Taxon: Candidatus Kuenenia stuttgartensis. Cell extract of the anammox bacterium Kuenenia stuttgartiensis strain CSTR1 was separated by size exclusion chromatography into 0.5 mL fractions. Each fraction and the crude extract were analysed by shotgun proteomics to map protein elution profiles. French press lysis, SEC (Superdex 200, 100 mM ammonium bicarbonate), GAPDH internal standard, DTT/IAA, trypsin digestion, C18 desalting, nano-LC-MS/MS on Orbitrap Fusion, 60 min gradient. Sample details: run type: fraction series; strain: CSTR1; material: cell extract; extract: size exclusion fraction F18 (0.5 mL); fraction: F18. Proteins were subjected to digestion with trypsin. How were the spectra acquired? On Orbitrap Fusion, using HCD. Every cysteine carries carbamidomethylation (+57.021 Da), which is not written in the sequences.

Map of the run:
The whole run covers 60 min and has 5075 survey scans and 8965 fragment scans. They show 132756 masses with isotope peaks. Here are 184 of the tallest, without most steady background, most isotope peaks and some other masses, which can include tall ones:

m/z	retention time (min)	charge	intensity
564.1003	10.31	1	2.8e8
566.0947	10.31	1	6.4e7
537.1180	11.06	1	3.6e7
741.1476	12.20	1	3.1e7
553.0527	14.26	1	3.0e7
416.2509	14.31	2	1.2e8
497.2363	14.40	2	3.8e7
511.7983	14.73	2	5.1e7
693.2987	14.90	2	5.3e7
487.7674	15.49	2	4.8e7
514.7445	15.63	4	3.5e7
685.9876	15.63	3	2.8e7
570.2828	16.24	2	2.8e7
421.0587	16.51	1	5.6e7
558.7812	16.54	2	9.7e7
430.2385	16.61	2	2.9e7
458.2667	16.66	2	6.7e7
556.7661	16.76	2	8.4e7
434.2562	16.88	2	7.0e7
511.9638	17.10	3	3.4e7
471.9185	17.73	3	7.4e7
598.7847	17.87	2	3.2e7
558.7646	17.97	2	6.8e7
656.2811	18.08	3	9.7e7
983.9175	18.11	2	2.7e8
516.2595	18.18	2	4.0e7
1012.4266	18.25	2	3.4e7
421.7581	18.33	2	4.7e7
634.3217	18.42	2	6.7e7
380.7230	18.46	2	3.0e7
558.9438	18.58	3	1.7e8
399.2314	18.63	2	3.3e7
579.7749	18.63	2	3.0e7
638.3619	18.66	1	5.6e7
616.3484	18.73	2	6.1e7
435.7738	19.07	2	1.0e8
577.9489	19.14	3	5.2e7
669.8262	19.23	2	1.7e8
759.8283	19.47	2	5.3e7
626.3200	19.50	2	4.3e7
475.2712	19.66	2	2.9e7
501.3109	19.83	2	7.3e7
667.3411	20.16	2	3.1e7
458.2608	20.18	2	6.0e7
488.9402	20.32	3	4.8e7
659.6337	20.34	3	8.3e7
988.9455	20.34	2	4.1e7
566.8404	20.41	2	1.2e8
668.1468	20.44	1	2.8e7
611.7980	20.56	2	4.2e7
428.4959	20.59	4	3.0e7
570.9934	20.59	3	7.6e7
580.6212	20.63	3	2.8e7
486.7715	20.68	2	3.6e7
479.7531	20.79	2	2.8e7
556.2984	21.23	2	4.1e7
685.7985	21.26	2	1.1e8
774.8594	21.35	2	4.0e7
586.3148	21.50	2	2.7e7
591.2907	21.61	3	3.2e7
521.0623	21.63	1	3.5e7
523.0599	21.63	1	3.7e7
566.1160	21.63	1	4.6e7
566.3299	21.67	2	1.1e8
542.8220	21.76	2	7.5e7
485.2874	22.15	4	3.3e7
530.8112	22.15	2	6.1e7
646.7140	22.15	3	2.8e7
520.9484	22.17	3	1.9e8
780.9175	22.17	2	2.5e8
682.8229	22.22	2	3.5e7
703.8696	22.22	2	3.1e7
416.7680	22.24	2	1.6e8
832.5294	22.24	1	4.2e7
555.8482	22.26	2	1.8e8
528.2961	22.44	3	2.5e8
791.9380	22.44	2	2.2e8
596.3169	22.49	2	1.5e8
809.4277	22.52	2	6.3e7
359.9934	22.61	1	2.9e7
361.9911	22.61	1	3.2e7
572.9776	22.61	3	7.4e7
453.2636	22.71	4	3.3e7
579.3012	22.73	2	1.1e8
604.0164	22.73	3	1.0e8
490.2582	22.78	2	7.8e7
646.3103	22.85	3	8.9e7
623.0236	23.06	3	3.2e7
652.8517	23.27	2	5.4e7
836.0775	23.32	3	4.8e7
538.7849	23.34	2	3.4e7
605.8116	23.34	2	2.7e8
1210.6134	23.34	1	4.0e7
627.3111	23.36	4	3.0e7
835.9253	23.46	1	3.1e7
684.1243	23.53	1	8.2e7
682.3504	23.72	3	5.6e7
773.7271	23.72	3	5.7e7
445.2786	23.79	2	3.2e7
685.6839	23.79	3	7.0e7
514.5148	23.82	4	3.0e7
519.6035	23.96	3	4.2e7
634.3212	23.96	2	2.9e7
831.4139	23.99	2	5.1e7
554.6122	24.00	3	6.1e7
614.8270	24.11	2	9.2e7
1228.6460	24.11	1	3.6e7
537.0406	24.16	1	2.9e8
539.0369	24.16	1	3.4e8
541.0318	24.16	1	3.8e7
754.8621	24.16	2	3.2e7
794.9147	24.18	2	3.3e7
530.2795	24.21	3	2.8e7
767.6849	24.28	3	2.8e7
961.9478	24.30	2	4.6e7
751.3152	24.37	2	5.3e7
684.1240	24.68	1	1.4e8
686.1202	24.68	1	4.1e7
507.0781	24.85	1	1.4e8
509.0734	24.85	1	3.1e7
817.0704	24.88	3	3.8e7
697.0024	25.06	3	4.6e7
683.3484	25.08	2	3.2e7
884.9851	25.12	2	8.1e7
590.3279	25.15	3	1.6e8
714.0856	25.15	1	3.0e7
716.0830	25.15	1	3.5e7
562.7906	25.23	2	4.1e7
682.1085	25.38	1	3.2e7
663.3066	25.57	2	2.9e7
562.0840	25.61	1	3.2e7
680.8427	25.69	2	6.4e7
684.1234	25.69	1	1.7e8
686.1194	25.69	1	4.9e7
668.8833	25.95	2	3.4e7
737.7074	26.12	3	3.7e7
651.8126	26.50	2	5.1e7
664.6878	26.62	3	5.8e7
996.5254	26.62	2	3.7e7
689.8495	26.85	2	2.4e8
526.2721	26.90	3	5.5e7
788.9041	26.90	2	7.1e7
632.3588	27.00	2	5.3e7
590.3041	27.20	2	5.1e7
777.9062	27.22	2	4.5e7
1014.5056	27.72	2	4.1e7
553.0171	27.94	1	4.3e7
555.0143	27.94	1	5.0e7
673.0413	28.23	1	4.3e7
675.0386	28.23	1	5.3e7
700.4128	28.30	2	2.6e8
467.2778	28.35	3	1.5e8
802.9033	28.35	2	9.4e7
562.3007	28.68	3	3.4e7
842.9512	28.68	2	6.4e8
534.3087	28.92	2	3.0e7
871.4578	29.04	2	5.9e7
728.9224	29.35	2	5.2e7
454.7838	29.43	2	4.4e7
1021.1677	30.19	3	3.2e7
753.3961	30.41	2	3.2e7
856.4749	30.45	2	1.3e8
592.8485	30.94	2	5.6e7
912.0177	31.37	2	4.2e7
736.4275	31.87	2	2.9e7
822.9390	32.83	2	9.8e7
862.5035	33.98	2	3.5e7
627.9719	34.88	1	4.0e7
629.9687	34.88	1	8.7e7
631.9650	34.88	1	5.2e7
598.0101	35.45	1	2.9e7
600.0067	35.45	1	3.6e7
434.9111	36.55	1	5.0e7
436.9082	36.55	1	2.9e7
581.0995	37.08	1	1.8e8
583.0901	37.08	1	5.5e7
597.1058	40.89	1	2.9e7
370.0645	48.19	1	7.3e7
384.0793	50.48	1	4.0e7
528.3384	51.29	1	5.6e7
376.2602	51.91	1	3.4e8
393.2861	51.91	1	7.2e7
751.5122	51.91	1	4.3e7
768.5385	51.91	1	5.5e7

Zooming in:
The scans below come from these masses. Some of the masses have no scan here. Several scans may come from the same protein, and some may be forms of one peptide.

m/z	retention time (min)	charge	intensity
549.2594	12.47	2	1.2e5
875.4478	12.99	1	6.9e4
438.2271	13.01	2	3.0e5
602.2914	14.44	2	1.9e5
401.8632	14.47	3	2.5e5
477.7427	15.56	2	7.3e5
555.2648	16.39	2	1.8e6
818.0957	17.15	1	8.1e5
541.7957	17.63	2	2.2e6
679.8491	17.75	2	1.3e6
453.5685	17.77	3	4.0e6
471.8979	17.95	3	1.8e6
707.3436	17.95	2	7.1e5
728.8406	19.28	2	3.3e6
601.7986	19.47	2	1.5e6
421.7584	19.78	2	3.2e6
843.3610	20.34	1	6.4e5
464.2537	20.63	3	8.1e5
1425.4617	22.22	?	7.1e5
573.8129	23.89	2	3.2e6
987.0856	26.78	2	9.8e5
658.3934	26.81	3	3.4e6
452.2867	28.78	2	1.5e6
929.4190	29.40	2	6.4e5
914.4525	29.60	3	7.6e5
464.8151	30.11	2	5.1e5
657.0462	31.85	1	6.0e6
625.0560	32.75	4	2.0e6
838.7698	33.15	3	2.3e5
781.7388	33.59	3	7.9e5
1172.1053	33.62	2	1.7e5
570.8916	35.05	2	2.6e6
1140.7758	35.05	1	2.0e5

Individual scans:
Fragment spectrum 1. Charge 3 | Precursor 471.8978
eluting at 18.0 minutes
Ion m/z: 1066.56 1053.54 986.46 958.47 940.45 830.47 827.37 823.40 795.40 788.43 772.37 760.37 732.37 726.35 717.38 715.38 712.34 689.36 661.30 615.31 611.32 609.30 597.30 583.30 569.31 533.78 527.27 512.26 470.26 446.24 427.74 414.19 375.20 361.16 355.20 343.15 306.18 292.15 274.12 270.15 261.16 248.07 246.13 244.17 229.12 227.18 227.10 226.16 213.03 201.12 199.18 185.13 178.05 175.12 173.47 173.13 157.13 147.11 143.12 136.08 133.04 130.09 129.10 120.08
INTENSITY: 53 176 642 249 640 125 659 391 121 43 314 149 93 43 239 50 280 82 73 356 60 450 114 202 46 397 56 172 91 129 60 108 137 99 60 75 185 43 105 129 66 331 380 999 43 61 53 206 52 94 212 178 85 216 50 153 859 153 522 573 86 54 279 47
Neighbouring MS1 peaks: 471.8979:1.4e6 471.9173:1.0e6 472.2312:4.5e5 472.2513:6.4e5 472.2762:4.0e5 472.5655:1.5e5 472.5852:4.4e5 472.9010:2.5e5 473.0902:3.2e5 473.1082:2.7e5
Peaks accounted for:
* 133.04 = Imm-C(cam)
* 173.13 = a2
* 175.12 = y1
* 201.12 = b2
* 292.15 = y5^2
* 343.15 = b3-H2O
* 361.16 = b3
* 375.20 = y3
* 414.19 = y7^2
* 512.26 = y4
* 527.27 = y9^2
* 583.30 = y5
* 712.34 = y6
* 827.37 = y7
* 940.45 = y8
* 1053.54 = y9
Matches:
  ISCIIDEAHAER | confident, 99%
Protein: Aspartokinase (lysC, Q1Q5R5, Kuenenia stuttgartiensis)

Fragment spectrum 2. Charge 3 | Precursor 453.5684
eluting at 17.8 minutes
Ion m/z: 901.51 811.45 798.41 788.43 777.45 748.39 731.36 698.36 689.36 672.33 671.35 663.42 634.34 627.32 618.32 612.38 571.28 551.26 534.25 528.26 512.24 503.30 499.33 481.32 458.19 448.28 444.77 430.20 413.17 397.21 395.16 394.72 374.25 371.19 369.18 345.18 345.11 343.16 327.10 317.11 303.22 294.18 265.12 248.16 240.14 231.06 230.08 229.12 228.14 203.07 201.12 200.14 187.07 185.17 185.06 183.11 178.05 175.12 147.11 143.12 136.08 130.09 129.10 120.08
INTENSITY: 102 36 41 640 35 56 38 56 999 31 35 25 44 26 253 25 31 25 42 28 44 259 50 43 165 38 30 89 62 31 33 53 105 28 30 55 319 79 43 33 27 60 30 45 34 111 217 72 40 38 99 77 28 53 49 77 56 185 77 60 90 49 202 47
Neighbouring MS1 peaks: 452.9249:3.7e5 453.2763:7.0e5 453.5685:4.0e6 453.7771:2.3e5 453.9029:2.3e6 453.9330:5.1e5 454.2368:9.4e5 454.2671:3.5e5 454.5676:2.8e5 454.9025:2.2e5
Peaks accounted for:
* 175.12 = y1
* 187.07 = internal AD
* 200.14 = internal AK
* 201.12 = a2
* 203.07 = internal DD-CO
* 228.14 = internal NL
* 229.12 = b2
* 230.08 = internal DN
* 231.06 = internal DD
* 303.22 = y2
* 343.16 = internal DNL
* 345.11 = internal DDN
* 345.18 = y6^2
* 374.25 = y3
* 394.72 = y7^2
* 430.20 = a4
* 458.19 = b4
* 503.30 = y4
* 571.28 = b5
* 618.32 = y5
* 671.35 = y6-H2O
* 672.33 = y6-NH3
* 689.36 = y6
* 788.43 = y7
* 901.51 = y8
Matches:
  IDDNLVADEAKR | confident, 99%
Protein: Putative sirohydrochlorin cobaltochelatase (KsCSTR_23830, Q1Q3S4, Kuenenia stuttgartiensis)
Further peaks fit a co-eluting peptide: KVVATINGESITK (3+), giving y1 147.11, y2 248.16, y4 448.28, b5 499.33, y6 634.34, y7 748.39

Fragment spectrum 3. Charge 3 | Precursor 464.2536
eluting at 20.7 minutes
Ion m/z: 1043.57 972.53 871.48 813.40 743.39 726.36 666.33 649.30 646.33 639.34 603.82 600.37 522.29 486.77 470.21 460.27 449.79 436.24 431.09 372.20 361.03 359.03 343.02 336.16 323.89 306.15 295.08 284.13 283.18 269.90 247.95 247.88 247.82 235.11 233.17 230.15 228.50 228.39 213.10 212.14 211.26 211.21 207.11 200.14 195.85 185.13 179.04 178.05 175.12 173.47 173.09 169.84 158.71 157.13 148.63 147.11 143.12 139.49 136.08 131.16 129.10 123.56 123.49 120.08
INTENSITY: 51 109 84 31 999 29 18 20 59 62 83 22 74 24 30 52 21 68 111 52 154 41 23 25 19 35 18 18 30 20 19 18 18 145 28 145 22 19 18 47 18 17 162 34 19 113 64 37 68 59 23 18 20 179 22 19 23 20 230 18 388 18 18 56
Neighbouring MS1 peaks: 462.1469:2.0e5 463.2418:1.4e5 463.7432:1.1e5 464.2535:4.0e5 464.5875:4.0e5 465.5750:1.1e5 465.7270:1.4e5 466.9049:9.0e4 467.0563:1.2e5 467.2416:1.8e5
Peaks accounted for:
* 136.08 = Imm-Y
* 157.13 = a2
* 173.09 = internal AT
* 175.12 = y1
* 185.13 = b2
* 207.11 = internal AY-CO
* 212.14 = internal TK-H2O
* 230.15 = internal TK
* 235.11 = internal AY
* 283.18 = internal KPG
* 284.13 = internal PGE
* 306.15 = internal AYA
* 336.16 = internal YAT
* 372.20 = y6^2
* 436.24 = y7^2
* 460.27 = y3
* 470.21 = internal PGEW
* 486.77 = y8^2
* 522.29 = y9^2
* 603.82 = y10^2
* 639.34 = y11^2
* 646.33 = y5
* 726.36 = y6-NH3
* 743.39 = y6
* 871.48 = y7
* 972.53 = y8
* 1043.57 = y9
Matches:
  IAYATKPGEWVR | confident, 99%
Protein: Uncharacterized protein (KsCSTR_31080, Q1Q532, Kuenenia stuttgartiensis)

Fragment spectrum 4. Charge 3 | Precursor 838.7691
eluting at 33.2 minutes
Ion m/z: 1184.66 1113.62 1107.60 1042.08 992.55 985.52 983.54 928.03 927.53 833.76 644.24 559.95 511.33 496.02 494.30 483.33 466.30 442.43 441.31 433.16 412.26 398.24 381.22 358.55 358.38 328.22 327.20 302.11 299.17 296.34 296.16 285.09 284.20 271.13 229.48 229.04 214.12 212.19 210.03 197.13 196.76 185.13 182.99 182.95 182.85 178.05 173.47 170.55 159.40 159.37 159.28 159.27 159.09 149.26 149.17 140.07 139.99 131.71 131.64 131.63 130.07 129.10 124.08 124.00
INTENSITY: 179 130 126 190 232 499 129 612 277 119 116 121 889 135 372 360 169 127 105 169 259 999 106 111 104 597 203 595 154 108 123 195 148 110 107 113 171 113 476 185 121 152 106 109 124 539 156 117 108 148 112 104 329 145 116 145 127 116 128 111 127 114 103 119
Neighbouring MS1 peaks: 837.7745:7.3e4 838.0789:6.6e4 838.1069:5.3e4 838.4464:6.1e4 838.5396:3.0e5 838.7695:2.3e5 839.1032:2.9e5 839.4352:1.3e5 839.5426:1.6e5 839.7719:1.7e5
Peaks accounted for:
* 129.10 = y1-H2O
* 159.09 = Imm-W
* 302.11 = b2
* 433.16 = b3
* 927.53 = y17^2
* 983.54 = y18-NH3^2
* 985.52 = y9
* 1113.62 = y10
* 1184.66 = y11
Matches:
  WDMVEPAFLQLAKPGLDEVVEK | probable, 90%
Protein: Putative sirohydrochlorin cobaltochelatase (KsCSTR_23830, Q1Q3S4, Kuenenia stuttgartiensis)

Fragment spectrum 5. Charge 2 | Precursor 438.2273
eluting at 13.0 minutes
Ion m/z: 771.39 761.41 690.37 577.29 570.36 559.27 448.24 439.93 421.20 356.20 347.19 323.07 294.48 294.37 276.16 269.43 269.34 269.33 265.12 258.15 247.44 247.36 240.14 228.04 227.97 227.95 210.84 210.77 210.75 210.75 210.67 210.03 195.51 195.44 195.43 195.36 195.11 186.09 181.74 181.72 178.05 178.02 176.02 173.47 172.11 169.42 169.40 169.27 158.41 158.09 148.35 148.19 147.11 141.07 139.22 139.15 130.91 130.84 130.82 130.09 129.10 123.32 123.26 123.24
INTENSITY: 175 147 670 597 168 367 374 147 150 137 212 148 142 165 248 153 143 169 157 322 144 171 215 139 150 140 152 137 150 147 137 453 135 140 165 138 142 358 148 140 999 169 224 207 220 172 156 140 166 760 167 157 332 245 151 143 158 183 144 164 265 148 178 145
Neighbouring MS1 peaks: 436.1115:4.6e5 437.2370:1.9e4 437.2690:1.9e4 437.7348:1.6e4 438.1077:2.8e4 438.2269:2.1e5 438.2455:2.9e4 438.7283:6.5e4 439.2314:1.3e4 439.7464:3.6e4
Peaks accounted for:
* 129.10 = y1-H2O
* 130.09 = y1-NH3
* 147.11 = y1
* 158.09 = a2
* 186.09 = b2
* 258.15 = y2-H2O
* 276.16 = y2
* 347.19 = y3
* 448.24 = y4
* 559.27 = y5-H2O
* 577.29 = y5
* 690.37 = y6
* 761.41 = y7
Matches:
  NALETAEK | confident, 99%
Protein: Aspartokinase (lysC, Q1Q5R5, Kuenenia stuttgartiensis)

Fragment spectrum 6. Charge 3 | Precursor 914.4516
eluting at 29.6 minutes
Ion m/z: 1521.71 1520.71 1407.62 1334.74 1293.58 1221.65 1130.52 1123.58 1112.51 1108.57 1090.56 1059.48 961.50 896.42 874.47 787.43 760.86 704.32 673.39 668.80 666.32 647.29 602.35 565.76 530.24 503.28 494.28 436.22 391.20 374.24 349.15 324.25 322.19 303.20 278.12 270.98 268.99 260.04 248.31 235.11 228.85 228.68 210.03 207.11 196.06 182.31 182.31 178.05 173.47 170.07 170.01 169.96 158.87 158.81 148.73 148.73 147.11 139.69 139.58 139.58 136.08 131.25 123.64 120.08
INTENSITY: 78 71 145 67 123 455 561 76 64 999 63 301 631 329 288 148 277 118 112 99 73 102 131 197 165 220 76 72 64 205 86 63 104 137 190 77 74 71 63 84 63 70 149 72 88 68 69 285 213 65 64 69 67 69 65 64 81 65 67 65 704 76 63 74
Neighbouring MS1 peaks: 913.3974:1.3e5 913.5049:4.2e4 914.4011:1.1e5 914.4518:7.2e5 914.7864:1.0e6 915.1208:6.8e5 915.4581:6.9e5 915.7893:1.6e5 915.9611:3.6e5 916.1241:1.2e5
Peaks accounted for:
* 120.08 = Imm-F
* 136.08 = Imm-Y
* 147.11 = y1
* 207.11 = internal YA-CO
* 235.11 = internal YA
* 278.12 = internal YN
* 303.20 = y3
* 322.19 = b3
* 349.15 = internal AYN
* 374.24 = y4
* 391.20 = internal YNL
* 494.28 = b5
* 503.28 = y5
* 530.24 = b10^2
* 565.76 = b11^2
* 602.35 = y6
* 647.29 = b12^2
* 666.32 = b7
* 673.39 = y7
* 704.32 = b13^2
* 760.86 = b14^2
* 787.43 = y8
* 874.47 = y9
* 896.42 = b9
* 961.50 = y10
* 1059.48 = b10
* 1090.56 = y11-H2O
* 1108.57 = y11
* 1112.51 = b11-H2O
* 1130.52 = b11
* 1221.65 = y12
* 1293.58 = b12
* 1334.74 = y13
* 1407.62 = b13
* 1520.71 = b14
* 1521.71 = b14 13C
Matches:
  AIHATGDTEYAYNLLFSSNAVEAGVK | confident, 99%
Protein: Putative sirohydrochlorin cobaltochelatase (KsCSTR_23830, Q1Q3S4, Kuenenia stuttgartiensis)

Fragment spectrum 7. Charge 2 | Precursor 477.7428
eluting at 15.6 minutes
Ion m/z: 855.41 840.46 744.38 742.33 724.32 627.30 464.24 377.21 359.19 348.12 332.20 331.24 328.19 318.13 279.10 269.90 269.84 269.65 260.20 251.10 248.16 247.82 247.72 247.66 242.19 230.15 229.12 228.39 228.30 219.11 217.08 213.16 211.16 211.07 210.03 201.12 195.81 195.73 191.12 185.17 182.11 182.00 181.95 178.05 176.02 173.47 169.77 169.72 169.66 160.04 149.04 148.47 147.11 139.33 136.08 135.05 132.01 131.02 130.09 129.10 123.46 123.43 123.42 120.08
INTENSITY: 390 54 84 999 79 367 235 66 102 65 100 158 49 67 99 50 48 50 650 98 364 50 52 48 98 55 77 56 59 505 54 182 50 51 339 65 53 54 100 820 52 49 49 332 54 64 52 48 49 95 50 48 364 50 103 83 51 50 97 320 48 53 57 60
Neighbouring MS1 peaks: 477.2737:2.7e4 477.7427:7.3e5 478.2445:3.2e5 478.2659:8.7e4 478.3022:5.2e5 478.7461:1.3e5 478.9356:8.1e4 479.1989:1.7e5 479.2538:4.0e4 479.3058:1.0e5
Peaks accounted for:
* 129.10 = y1-H2O
* 130.09 = y1-NH3
* 136.08 = Imm-Y
* 147.11 = y1
* 185.17 = a2
* 201.12 = internal LD-CO
* 213.16 = b2
* 217.08 = internal SE
* 229.12 = internal LD
* 230.15 = y2-H2O
* 248.16 = y2
* 251.10 = internal YS
* 279.10 = internal DY
* 318.13 = internal SET
* 328.19 = b3
* 359.19 = y3-H2O
* 377.21 = y3
* 464.24 = y4
* 627.30 = y5
* 724.32 = y6-H2O
* 742.33 = y6
* 855.41 = y7
Matches:
  VLDYSETK | confident, 99%
Protein: Uncharacterized protein (acrA_1, Q1Q0Q1, Kuenenia stuttgartiensis)

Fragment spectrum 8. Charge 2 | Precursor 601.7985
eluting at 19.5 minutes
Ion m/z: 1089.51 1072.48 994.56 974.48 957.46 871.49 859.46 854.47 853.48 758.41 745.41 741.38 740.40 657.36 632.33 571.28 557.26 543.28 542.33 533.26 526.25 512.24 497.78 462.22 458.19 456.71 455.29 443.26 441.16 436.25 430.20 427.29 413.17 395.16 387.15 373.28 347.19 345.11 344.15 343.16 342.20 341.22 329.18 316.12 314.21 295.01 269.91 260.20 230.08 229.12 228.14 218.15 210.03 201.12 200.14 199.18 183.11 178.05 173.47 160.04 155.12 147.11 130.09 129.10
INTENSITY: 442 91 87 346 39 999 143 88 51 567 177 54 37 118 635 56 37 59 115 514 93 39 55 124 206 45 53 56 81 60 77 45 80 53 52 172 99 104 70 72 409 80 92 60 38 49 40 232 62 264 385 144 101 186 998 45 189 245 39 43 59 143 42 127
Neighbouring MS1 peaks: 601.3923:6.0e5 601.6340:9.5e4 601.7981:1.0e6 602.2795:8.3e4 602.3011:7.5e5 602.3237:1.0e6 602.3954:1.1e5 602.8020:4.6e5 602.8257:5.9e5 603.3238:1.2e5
Against scan 2, the neutral mass is about 156.10 Da lighter. The peaks in common include that scan's b2, b4 and b5. Moved by the same mass: scan 2's y2 to 147.11 (y1 here), y3 to 218.15 (y2 here), y4 to 347.19 (y3 here), y5 to 462.22 (y4 here), y6 to 533.26 (y5 here).
Peaks accounted for:
* 129.10 = y1-H2O
* 130.09 = y1-NH3
* 147.11 = y1
* 200.14 = y2-H2O
* 201.12 = a2
* 218.15 = y2
* 229.12 = b2
* 316.12 = internal ADE
* 329.18 = y3-H2O
* 343.16 = internal DNL
* 344.15 = b3
* 345.11 = internal DDN
* 347.19 = y3
* 387.15 = internal ADEA
* 430.20 = a4
* 441.16 = b4-NH3
* 458.19 = b4
* 462.22 = y4
* 533.26 = y5
* 543.28 = a5
* 571.28 = b5
* 632.33 = y6
* 741.38 = b7
* 745.41 = y7
* 859.46 = y8
* 957.46 = y9-NH3
* 974.48 = y9
* 1072.48 = y10-NH3
* 1089.51 = y10
Matches:
  IDDNLVADEAK | confident, 99%
Protein: Putative sirohydrochlorin cobaltochelatase (KsCSTR_23830, Q1Q3S4, Kuenenia stuttgartiensis)

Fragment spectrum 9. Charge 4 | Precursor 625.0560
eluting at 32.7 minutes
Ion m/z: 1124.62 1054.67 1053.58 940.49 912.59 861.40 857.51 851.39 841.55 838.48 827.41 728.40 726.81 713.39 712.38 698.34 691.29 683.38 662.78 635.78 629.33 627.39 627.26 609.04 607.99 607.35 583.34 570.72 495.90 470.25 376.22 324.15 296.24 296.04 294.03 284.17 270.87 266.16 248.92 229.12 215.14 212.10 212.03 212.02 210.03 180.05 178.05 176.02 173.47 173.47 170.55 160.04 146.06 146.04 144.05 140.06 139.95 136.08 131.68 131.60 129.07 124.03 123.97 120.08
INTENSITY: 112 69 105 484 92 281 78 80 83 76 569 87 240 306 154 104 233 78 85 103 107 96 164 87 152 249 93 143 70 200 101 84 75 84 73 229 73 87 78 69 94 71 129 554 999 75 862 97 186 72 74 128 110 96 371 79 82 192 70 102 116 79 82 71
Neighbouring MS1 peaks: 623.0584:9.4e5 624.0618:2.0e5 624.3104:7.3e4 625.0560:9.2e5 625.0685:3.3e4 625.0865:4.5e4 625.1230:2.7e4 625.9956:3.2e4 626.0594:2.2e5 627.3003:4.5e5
Peaks accounted for: none
Matches: no peptide assigned

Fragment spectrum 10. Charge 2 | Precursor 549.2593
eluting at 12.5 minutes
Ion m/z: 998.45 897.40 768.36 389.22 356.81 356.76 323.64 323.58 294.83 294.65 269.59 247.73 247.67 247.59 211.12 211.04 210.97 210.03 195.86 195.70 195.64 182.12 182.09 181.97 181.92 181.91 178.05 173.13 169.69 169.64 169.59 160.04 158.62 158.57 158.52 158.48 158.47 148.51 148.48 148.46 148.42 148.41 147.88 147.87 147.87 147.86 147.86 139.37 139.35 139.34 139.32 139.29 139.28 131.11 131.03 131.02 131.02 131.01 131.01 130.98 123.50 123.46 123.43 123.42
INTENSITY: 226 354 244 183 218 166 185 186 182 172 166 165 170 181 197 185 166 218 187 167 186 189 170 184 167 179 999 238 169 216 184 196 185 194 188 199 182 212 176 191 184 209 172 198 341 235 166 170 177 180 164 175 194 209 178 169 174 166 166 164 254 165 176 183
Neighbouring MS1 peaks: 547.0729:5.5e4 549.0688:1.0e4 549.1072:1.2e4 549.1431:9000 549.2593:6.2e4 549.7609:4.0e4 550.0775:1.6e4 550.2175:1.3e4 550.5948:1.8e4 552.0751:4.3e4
Peaks accounted for:
* 173.13 = a2
* 389.22 = y4
* 768.36 = y7
* 897.40 = y8
* 998.45 = y9
Matches:
  VTETYDAGNK | probable, 90%
Protein: Aspartokinase (lysC, Q1Q5R5, Kuenenia stuttgartiensis)

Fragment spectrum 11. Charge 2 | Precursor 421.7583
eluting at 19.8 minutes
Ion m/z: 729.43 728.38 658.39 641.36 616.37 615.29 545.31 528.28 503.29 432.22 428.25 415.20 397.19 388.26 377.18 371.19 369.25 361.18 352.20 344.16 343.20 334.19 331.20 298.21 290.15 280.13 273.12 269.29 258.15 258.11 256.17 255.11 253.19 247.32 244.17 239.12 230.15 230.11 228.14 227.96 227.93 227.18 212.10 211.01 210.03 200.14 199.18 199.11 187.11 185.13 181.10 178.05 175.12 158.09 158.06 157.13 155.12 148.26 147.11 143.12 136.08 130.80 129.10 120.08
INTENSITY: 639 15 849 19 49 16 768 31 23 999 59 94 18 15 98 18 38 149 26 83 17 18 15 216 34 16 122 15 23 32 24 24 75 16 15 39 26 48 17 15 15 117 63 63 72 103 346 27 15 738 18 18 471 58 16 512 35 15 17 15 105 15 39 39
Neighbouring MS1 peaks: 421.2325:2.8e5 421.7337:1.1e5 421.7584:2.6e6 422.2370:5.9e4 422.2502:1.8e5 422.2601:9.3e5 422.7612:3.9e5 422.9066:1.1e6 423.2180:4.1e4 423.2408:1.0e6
Peaks accounted for:
* 157.13 = a2
* 158.09 = y1-NH3
* 175.12 = y1
* 185.13 = b2
* 199.18 = internal LI-CO
* 227.18 = internal LI
* 256.17 = internal IAA
* 258.11 = internal AAD
* 273.12 = y2-NH3
* 290.15 = y2
* 298.21 = b3
* 344.16 = y3-NH3
* 361.18 = y3
* 369.25 = internal ALIA
* 371.19 = internal IAAD
* 415.20 = y4-NH3
* 432.22 = y4
* 528.28 = y5-NH3
* 545.31 = y5
* 641.36 = y6-NH3
* 658.39 = y6
* 729.43 = y7
Matches:
  IALIAADR | confident, 99%
Protein: Putative sirohydrochlorin cobaltochelatase (KsCSTR_23830, Q1Q3S4, Kuenenia stuttgartiensis)

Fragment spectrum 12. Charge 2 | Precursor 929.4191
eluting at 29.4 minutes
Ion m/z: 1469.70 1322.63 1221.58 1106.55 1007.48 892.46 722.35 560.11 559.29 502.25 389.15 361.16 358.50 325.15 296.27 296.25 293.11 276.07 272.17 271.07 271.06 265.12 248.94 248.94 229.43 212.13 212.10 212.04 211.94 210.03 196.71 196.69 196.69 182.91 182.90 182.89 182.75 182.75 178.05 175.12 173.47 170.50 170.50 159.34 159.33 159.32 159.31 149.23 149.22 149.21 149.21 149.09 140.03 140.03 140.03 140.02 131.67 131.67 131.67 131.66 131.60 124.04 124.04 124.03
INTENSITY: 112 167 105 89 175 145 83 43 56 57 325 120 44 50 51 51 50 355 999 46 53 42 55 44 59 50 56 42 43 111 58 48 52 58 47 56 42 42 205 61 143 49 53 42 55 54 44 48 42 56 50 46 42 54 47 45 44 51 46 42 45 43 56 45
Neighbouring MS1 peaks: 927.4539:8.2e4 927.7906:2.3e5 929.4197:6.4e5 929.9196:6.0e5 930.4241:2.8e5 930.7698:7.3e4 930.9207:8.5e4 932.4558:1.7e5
Peaks accounted for:
* 175.12 = y1
* 265.12 = internal YT
* 272.17 = y2
* 276.07 = b2
* 361.16 = a3
* 389.15 = b3
* 559.29 = y5
* 722.35 = y6
* 892.46 = y8
* 1007.48 = y9
* 1106.55 = y10
* 1221.58 = y11
* 1322.63 = y12
* 1469.70 = y13
Matches:
  CDIFTDVDGIYTADPR | confident, 99%
Protein: Aspartokinase (lysC, Q1Q5R5, Kuenenia stuttgartiensis)

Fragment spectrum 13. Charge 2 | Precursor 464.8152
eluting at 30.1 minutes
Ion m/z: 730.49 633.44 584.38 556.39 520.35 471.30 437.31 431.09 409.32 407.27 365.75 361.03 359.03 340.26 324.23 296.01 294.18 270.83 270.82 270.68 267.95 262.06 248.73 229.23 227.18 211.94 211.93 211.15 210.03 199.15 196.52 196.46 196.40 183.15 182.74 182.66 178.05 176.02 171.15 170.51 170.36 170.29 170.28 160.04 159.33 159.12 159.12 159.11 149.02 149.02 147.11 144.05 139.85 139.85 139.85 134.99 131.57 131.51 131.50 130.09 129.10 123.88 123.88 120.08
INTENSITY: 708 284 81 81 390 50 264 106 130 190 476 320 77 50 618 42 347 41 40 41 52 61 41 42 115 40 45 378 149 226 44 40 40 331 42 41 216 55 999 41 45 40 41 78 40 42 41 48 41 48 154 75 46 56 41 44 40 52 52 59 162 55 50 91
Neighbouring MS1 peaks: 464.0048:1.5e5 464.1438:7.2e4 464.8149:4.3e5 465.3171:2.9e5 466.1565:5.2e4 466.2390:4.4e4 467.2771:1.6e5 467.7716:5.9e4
Peaks accounted for:
* 120.08 = Imm-F
* 129.10 = y1-H2O
* 130.09 = y1-NH3
* 147.11 = y1
* 171.15 = a2
* 183.15 = internal PL-CO
* 199.15 = b2
* 211.15 = internal PL
* 227.18 = internal LL
* 294.18 = y2
* 324.23 = internal PLL
* 340.26 = internal LLL
* 365.75 = y6^2
* 407.27 = y3
* 437.31 = internal PLLL
* 520.35 = y4
* 584.38 = internal PLLLF
* 633.44 = y5
* 730.49 = y6
Matches:
  VVPLLLFK | confident, 99%
Protein: Putative sirohydrochlorin cobaltochelatase (KsCSTR_23830, Q1Q3S4, Kuenenia stuttgartiensis)

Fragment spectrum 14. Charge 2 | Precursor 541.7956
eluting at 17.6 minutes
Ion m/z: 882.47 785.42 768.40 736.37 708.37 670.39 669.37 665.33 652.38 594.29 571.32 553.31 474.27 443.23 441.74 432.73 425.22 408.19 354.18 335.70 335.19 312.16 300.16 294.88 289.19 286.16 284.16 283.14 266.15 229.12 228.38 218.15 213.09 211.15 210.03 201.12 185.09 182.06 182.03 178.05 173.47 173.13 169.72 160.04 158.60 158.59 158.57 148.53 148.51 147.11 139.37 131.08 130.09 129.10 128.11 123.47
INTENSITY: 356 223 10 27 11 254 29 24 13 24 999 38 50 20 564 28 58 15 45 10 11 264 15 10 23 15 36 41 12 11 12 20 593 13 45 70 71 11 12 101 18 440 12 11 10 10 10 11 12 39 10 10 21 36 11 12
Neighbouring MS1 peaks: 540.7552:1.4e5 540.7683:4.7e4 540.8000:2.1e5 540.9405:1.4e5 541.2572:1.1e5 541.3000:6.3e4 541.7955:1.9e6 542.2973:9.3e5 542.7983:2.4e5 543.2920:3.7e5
Peaks accounted for:
* 129.10 = y1-H2O
* 130.09 = y1-NH3
* 147.11 = y1
* 173.13 = a2
* 185.09 = internal PD-CO
* 201.12 = b2
* 211.15 = internal IP
* 213.09 = internal PD
* 218.15 = y2
* 283.14 = internal PGQ
* 286.16 = y6^2
* 289.19 = y3
* 312.16 = internal PDV
* 335.70 = y7^2
* 354.18 = internal PGQA
* 425.22 = internal PGQAA
* 432.73 = y9-H2O^2
* 441.74 = y9^2
* 474.27 = y5
* 571.32 = y6
* 594.29 = internal PDVPGQ
* 670.39 = y7
* 768.40 = y8-NH3
* 785.42 = y8
* 882.47 = y9
Matches:
  SIPDVPGQAAK | confident, 99%
Protein: Aspartokinase (lysC, Q1Q5R5, Kuenenia stuttgartiensis)

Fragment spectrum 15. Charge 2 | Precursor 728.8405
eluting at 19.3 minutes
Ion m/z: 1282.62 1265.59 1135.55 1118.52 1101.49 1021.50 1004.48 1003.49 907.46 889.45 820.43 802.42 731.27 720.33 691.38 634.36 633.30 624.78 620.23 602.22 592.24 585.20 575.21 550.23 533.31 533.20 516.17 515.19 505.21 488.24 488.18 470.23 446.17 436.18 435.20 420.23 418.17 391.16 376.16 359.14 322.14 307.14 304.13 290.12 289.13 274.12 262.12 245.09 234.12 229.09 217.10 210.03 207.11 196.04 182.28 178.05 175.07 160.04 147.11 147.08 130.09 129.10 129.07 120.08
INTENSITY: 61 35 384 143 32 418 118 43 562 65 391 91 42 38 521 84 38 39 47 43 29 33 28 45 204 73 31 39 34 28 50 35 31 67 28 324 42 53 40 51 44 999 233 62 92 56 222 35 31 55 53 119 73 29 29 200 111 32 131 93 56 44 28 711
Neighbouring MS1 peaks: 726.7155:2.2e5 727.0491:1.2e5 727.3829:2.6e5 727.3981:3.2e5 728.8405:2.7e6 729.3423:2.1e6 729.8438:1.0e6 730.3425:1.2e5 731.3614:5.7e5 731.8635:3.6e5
Peaks accounted for:
* 120.08 = Imm-F
* 129.10 = y1-H2O
* 130.09 = y1-NH3
* 147.08 = a2
* 147.11 = y1
* 175.07 = b2
* 229.09 = internal NN
* 234.12 = internal FN-CO
* 262.12 = internal FN
* 274.12 = internal IC
* 289.13 = y2-H2O
* 290.12 = y2-NH3
* 304.13 = b3-H2O
* 307.14 = y2
* 322.14 = b3
* 376.16 = internal FNN
* 418.17 = b4-H2O
* 420.23 = y3
* 436.18 = b4
* 533.20 = b5-NH3
* 533.31 = y4
* 550.23 = b5
* 620.23 = b6-NH3
* 633.30 = y11-NH3^2
* 634.36 = y5
* 691.38 = y6
* 720.33 = p-NH3^2
* 802.42 = y7-H2O
* 820.43 = y7
* 889.45 = y8-H2O
* 907.46 = y8
* 1003.49 = y9-H2O
* 1004.48 = y9-NH3
* 1021.50 = y9
* 1118.52 = y10-NH3
* 1135.55 = y10
* 1265.59 = y11-NH3
* 1282.62 = y11
Matches:
  SSFNNSEGTLICK | confident, 99%
Protein: Aspartokinase (lysC, Q1Q5R5, Kuenenia stuttgartiensis)

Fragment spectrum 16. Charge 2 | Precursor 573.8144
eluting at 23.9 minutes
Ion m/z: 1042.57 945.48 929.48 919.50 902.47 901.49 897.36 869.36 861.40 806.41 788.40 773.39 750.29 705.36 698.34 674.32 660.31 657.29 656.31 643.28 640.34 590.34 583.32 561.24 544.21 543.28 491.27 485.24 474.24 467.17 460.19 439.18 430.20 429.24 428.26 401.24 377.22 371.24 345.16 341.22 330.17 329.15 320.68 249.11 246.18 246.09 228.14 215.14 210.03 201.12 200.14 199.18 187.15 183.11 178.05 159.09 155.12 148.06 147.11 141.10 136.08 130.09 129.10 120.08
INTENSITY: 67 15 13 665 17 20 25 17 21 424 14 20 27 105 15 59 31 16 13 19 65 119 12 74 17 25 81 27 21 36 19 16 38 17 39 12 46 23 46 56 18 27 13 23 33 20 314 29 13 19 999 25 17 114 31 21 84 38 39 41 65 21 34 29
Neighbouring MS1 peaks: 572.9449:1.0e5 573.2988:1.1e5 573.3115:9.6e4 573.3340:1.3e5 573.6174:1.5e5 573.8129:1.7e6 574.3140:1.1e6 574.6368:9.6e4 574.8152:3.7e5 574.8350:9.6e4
Peaks accounted for:
* 129.10 = y1-H2O
* 130.09 = y1-NH3
* 147.11 = y1
* 187.15 = internal IT-CO
* 200.14 = a2
* 215.14 = internal IT
* 228.14 = b2
* 246.09 = internal NM
* 246.18 = y2
* 329.15 = internal DVN
* 330.17 = internal ITD
* 341.22 = b3
* 345.16 = internal VNM
* 377.22 = y3
* 429.24 = internal ITDV
* 430.20 = internal TDVN
* 460.19 = internal DVNM
* 474.24 = y4-NH3
* 491.27 = y4
* 590.34 = y5
* 705.36 = y6
* 788.40 = y7-H2O
* 806.41 = y7
* 901.49 = y8-H2O
* 902.47 = y8-NH3
* 919.50 = y8
Matches:
  NIITDVNMVK | confident, 99%
Protein: Putative sirohydrochlorin cobaltochelatase (KsCSTR_23830, Q1Q3S4, Kuenenia stuttgartiensis)

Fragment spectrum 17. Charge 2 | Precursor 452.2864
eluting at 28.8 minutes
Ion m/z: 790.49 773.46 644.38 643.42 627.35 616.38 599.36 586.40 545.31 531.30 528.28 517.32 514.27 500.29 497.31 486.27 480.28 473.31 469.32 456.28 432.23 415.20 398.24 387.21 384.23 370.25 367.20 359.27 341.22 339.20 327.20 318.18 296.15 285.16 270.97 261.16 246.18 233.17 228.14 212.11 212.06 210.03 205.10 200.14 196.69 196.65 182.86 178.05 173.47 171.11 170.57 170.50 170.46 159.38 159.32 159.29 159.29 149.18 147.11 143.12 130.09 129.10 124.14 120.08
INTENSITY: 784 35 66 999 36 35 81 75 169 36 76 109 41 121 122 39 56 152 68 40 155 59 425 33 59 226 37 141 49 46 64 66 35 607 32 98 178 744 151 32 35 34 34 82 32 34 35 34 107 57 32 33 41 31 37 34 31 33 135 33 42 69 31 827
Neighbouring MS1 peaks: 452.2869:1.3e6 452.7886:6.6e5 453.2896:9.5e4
Peaks accounted for:
* 120.08 = Imm-F
* 129.10 = y1-H2O
* 130.09 = y1-NH3
* 143.12 = internal GL-CO
* 147.11 = y1
* 171.11 = internal GL
* 200.14 = internal LN-CO
* 205.10 = internal FG
* 228.14 = internal LN
* 233.17 = a2
* 246.18 = y2
* 261.16 = b2
* 285.16 = internal GLN
* 318.18 = b3
* 327.20 = internal NLV
* 341.22 = internal LNL
* 359.27 = y3
* 398.24 = internal GLNL
* 432.23 = internal FGLN
* 456.28 = y4-NH3
* 473.31 = y4
* 517.32 = a5
* 528.28 = b5-NH3
* 545.31 = b5
* 586.40 = y5
* 643.42 = y6
* 773.46 = y7-NH3
* 790.49 = y7
Matches:
  IFGLNLVK | confident, 99%
Protein: Aspartokinase (lysC, Q1Q5R5, Kuenenia stuttgartiensis)

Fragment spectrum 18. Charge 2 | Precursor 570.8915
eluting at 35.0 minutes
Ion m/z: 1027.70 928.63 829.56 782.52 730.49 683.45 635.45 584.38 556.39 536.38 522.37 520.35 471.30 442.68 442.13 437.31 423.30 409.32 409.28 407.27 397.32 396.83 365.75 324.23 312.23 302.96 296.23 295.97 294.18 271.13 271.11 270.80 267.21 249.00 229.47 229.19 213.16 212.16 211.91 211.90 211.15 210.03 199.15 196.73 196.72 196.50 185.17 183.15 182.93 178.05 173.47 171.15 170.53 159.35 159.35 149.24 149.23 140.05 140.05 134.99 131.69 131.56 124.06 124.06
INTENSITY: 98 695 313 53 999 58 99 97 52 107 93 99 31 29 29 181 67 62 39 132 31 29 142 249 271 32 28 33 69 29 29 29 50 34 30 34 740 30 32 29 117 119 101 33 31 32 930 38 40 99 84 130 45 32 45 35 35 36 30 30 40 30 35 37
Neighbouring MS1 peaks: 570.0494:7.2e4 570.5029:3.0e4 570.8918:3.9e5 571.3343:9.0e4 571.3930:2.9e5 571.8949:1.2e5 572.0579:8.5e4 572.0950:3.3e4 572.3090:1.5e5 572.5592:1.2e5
Relative to scan 13, the neutral mass is about 212.15 Da heavier. The peaks in common include scan 13's y2, y3, y4, y6 and y6^2.
Peaks accounted for:
* 171.15 = internal VV-CO
* 183.15 = internal PL-CO
* 185.17 = a2
* 199.15 = internal VV
* 211.15 = internal PL
* 213.16 = b2
* 294.18 = y2
* 312.23 = b3
* 324.23 = internal PLL
* 365.75 = y6^2
* 407.27 = y3
* 409.28 = internal VVPL
* 423.30 = internal VPLL
* 437.31 = internal PLLL
* 520.35 = y4
* 584.38 = internal PLLLF
* 730.49 = y6
* 829.56 = y7
* 928.63 = y8
* 1027.70 = y9
Matches:
  IVVVPLLLFK | confident, 99%
Protein: Putative sirohydrochlorin cobaltochelatase (KsCSTR_23830, Q1Q3S4, Kuenenia stuttgartiensis)

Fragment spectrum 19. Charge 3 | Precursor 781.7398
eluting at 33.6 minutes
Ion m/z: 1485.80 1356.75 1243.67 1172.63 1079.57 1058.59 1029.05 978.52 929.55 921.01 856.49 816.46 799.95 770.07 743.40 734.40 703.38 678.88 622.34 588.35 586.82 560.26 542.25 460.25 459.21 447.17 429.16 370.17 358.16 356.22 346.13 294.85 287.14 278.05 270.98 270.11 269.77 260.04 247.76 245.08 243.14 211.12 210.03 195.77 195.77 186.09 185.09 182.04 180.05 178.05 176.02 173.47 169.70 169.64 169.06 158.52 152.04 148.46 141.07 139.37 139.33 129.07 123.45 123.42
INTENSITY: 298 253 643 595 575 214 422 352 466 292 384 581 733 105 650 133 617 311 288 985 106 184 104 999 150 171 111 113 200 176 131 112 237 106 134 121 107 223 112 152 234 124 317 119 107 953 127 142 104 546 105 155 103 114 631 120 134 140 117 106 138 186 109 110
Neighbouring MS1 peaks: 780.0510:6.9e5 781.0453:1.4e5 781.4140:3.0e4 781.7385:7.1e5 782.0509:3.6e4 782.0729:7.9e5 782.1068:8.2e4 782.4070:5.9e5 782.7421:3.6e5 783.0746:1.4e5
Peaks accounted for:
* 169.06 = b2-NH3
* 185.09 = internal PS
* 186.09 = b2
* 243.14 = internal EL
* 245.08 = internal DE
* 270.11 = b3-NH3
* 287.14 = b3
* 346.13 = internal TDE
* 356.22 = internal ELI
* 358.16 = internal DEL
* 370.17 = b4-H2O
* 447.17 = internal TTDE
* 459.21 = internal TDEL
* 460.25 = y4
* 586.82 = y10^2
* 588.35 = y5
* 622.34 = y11^2
* 678.88 = y12^2
* 703.38 = y6
* 734.40 = y13-H2O^2
* 743.40 = y13^2
* 799.95 = y14^2
* 816.46 = y7
* 856.49 = y15^2
* 921.01 = y16^2
* 929.55 = y8
* 978.52 = y17^2
* 1029.05 = y18^2
* 1058.59 = y9
* 1079.57 = y19^2
* 1172.63 = y10
* 1243.67 = y11
* 1356.75 = y12
* 1485.80 = y13
Matches:
  GQTTDELIELANEIIDKPSTR | confident, 99%
Protein: Aspartokinase (lysC, Q1Q5R5, Kuenenia stuttgartiensis)

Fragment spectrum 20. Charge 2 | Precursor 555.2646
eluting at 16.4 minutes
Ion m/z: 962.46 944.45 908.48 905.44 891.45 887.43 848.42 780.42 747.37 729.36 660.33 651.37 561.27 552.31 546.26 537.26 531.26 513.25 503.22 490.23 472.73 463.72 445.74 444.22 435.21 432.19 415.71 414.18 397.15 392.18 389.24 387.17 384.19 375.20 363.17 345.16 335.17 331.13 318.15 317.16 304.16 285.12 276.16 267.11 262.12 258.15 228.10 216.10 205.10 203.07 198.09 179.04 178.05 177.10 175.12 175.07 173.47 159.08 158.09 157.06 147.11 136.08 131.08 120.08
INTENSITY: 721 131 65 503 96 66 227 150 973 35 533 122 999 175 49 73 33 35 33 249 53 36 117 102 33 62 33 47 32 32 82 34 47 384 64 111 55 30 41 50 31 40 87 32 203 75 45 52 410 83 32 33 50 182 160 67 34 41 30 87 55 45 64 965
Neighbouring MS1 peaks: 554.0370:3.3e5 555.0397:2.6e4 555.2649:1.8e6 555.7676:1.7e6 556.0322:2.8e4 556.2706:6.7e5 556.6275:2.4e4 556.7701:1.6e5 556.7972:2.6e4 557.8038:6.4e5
Peaks accounted for:
* 120.08 = Imm-F
* 131.08 = internal GT-CO
* 158.09 = y1-NH3
* 159.08 = internal GT
* 175.12 = y1
* 177.10 = a2
* 198.09 = internal GGT-H2O
* 205.10 = b2
* 216.10 = internal GGT
* 258.15 = internal SVA
* 262.12 = b3
* 304.16 = y2
* 335.17 = a4
* 345.16 = b4-H2O
* 363.17 = b4
* 375.20 = y3
* 415.71 = y8-H2O^2
* 432.19 = b5-H2O
* 444.22 = y9-H2O^2
* 472.73 = y10-H2O^2
* 490.23 = y4
* 531.26 = b6-H2O
* 546.26 = p-H2O^2
* 561.27 = y5
* 660.33 = y6
* 729.36 = y7-H2O
* 747.37 = y7
* 848.42 = y8
* 887.43 = y9-H2O
* 905.44 = y9
* 944.45 = y10-H2O
* 962.46 = y10
Matches:
  FGGTSVADAER | confident, 99%
Protein: Aspartokinase (lysC, Q1Q5R5, Kuenenia stuttgartiensis)

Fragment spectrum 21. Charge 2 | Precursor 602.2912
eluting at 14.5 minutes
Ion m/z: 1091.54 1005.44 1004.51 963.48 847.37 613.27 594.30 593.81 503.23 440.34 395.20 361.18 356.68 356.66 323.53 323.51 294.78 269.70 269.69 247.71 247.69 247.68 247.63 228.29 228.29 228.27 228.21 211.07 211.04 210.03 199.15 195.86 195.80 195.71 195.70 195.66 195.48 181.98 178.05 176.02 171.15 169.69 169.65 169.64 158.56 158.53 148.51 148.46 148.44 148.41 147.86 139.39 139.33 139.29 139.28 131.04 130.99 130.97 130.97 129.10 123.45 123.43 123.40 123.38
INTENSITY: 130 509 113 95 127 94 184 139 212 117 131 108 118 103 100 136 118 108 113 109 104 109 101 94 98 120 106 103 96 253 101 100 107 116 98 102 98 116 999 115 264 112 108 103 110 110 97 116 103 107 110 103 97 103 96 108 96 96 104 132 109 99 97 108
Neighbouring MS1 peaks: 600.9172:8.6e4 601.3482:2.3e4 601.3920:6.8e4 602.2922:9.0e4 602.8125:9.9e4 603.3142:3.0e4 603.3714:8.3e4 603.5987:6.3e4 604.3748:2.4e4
Peaks accounted for:
* 171.15 = a2
* 199.15 = b2
* 361.18 = y3
* 503.23 = y9^2
* 613.27 = y5
* 847.37 = y7
* 1005.44 = y9
Matches:
  VVSASFHDGER | probable, 90%
Protein: Uncharacterized protein (KsCSTR_31080, Q1Q532, Kuenenia stuttgartiensis)

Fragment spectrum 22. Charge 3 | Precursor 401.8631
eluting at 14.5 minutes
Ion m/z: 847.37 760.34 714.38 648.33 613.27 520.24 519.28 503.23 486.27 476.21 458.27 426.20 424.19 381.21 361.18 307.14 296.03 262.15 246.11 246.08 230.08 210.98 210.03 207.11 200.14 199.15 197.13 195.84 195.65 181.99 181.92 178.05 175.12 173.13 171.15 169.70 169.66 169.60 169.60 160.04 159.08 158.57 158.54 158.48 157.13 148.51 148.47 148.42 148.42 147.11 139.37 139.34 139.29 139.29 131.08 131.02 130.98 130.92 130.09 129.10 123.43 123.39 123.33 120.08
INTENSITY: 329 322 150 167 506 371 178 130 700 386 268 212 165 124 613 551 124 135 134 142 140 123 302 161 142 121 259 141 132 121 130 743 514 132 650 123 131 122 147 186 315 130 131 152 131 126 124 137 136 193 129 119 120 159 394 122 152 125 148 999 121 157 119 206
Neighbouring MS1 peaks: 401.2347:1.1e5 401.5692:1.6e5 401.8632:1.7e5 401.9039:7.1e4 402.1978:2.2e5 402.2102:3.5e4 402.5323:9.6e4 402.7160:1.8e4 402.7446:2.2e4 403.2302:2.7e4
Same neutral mass as scan 21, at another charge and at about the same time. The peaks in common include scan 21's b2, y3, y5, y7 and y9^2.
Peaks accounted for:
* 120.08 = Imm-F
* 171.15 = a2
* 175.12 = y1
* 199.15 = b2
* 246.11 = internal SAS
* 307.14 = y5^2
* 361.18 = y3
* 424.19 = y7^2
* 476.21 = y4
* 503.23 = y9^2
* 613.27 = y5
* 760.34 = y6
* 847.37 = y7
Matches:
  VVSASFHDGER | confident, 99%
Protein: Uncharacterized protein (KsCSTR_31080, Q1Q532, Kuenenia stuttgartiensis)

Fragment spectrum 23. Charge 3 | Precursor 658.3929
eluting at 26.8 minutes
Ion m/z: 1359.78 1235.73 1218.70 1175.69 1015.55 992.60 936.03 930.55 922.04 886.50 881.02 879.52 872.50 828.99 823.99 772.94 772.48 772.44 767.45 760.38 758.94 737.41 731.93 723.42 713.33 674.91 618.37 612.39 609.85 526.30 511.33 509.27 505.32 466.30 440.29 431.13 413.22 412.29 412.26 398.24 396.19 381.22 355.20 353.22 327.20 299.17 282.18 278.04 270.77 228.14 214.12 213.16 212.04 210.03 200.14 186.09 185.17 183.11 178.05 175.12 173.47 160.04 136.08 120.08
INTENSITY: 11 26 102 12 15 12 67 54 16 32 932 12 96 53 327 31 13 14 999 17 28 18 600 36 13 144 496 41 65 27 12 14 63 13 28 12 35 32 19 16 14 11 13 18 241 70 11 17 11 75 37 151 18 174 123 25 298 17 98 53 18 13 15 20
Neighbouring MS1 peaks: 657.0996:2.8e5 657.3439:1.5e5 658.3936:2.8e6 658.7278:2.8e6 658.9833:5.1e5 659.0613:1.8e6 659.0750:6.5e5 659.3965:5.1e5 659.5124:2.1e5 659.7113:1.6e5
Peaks accounted for:
* 175.12 = y1
* 185.17 = a2
* 186.09 = internal AN
* 200.14 = internal NL-CO
* 213.16 = b2
* 214.12 = internal VN
* 228.14 = internal NL
* 299.17 = internal NLA
* 327.20 = b3
* 398.24 = internal VNLA
* 412.26 = internal LANI
* 412.29 = a4
* 413.22 = internal NLAN
* 440.29 = b4
* 505.32 = y8^2
* 511.33 = b5
* 609.85 = y10-NH3^2
* 612.39 = y5
* 618.37 = y10^2
* 674.91 = y11^2
* 723.42 = y12-NH3^2
* 731.93 = y12^2
* 758.94 = y13-NH3^2
* 767.45 = y13^2
* 823.99 = y14^2
* 872.50 = y15-NH3^2
* 879.52 = y7-NH3
* 881.02 = y15^2
* 922.04 = y16-NH3^2
* 930.55 = y16^2
* 992.60 = y8-NH3
* 1218.70 = y10-NH3
* 1235.73 = y10
Matches:
  LVNLANIPELQRPVIQR | confident, 99%
Protein: Putative sirohydrochlorin cobaltochelatase (KsCSTR_23830, Q1Q3S4, Kuenenia stuttgartiensis)

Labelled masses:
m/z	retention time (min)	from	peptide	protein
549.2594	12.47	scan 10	VTETYDAGNK	lysC
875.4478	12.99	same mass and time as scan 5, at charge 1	NALETAEK	lysC
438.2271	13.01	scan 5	NALETAEK	lysC
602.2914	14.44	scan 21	VVSASFHDGER	Uncharacterized protein (Q1Q532)
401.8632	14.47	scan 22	VVSASFHDGER	Uncharacterized protein (Q1Q532)
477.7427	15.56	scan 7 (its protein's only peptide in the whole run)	VLDYSETK	Uncharacterized protein (Q1Q0Q1) (rests on one peptide)
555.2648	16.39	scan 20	FGGTSVADAER	lysC
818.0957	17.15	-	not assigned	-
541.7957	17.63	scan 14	SIPDVPGQAAK	lysC
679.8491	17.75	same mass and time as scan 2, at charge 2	IDDNLVADEAKR	Putative sirohydrochlorin cobaltochelatase (Q1Q3S4)
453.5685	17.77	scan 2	IDDNLVADEAKR	Putative sirohydrochlorin cobaltochelatase (Q1Q3S4)
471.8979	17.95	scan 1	ISCIIDEAHAER	lysC
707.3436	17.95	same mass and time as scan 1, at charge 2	ISCIIDEAHAER	lysC
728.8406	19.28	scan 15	SSFNNSEGTLICK	lysC
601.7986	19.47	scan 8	IDDNLVADEAK	Putative sirohydrochlorin cobaltochelatase (Q1Q3S4)
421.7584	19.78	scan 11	IALIAADR	Putative sirohydrochlorin cobaltochelatase (Q1Q3S4)
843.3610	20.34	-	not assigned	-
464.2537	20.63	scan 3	IAYATKPGEWVR	Uncharacterized protein (Q1Q532)
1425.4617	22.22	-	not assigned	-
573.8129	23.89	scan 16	NIITDVNMVK	Putative sirohydrochlorin cobaltochelatase (Q1Q3S4)
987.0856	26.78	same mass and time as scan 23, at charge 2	LVNLANIPELQRPVIQR	Putative sirohydrochlorin cobaltochelatase (Q1Q3S4)
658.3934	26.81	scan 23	LVNLANIPELQRPVIQR	Putative sirohydrochlorin cobaltochelatase (Q1Q3S4)
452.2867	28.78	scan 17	IFGLNLVK	lysC
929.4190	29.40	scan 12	CDIFTDVDGIYTADPR	lysC
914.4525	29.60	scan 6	AIHATGDTEYAYNLLFSSNAVEAGVK	Putative sirohydrochlorin cobaltochelatase (Q1Q3S4)
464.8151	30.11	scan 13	VVPLLLFK	Putative sirohydrochlorin cobaltochelatase (Q1Q3S4)
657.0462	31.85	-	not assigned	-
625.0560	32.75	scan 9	not assigned	-
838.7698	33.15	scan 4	WDMVEPAFLQLAKPGLDEVVEK	Putative sirohydrochlorin cobaltochelatase (Q1Q3S4)
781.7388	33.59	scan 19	GQTTDELIELANEIIDKPSTR	lysC
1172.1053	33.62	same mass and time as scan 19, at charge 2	GQTTDELIELANEIIDKPSTR	lysC
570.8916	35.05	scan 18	IVVVPLLLFK	Putative sirohydrochlorin cobaltochelatase (Q1Q3S4)
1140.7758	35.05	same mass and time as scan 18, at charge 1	IVVVPLLLFK	Putative sirohydrochlorin cobaltochelatase (Q1Q3S4)

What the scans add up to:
- Scans 1, 5, 10, 12, 14, 15, 17, 19 and 20: 9 peptides of Aspartokinase (lysC, Q1Q5R5, Kuenenia stuttgartiensis). These scans cover residues 8-18, 26-35, 44-64, 169-184, 230-242, 268-278, 316-323, 380-391 and 399-406 of its 413 residues.
- Scans 2, 4, 6, 8, 11, 13, 16, 18 and 23: 9 peptides of Putative sirohydrochlorin cobaltochelatase (KsCSTR_23830, Q1Q3S4, Kuenenia stuttgartiensis). These scans cover residues 34-55, 64-73, 109-116, 149-191, 198-207 and 226-237 of its 337 residues.
- Scans 3, 21 and 22: 2 peptides of Uncharacterized protein (KsCSTR_31080, Q1Q532, Kuenenia stuttgartiensis). These scans cover residues 81-92 and 181-191 of its 336 residues.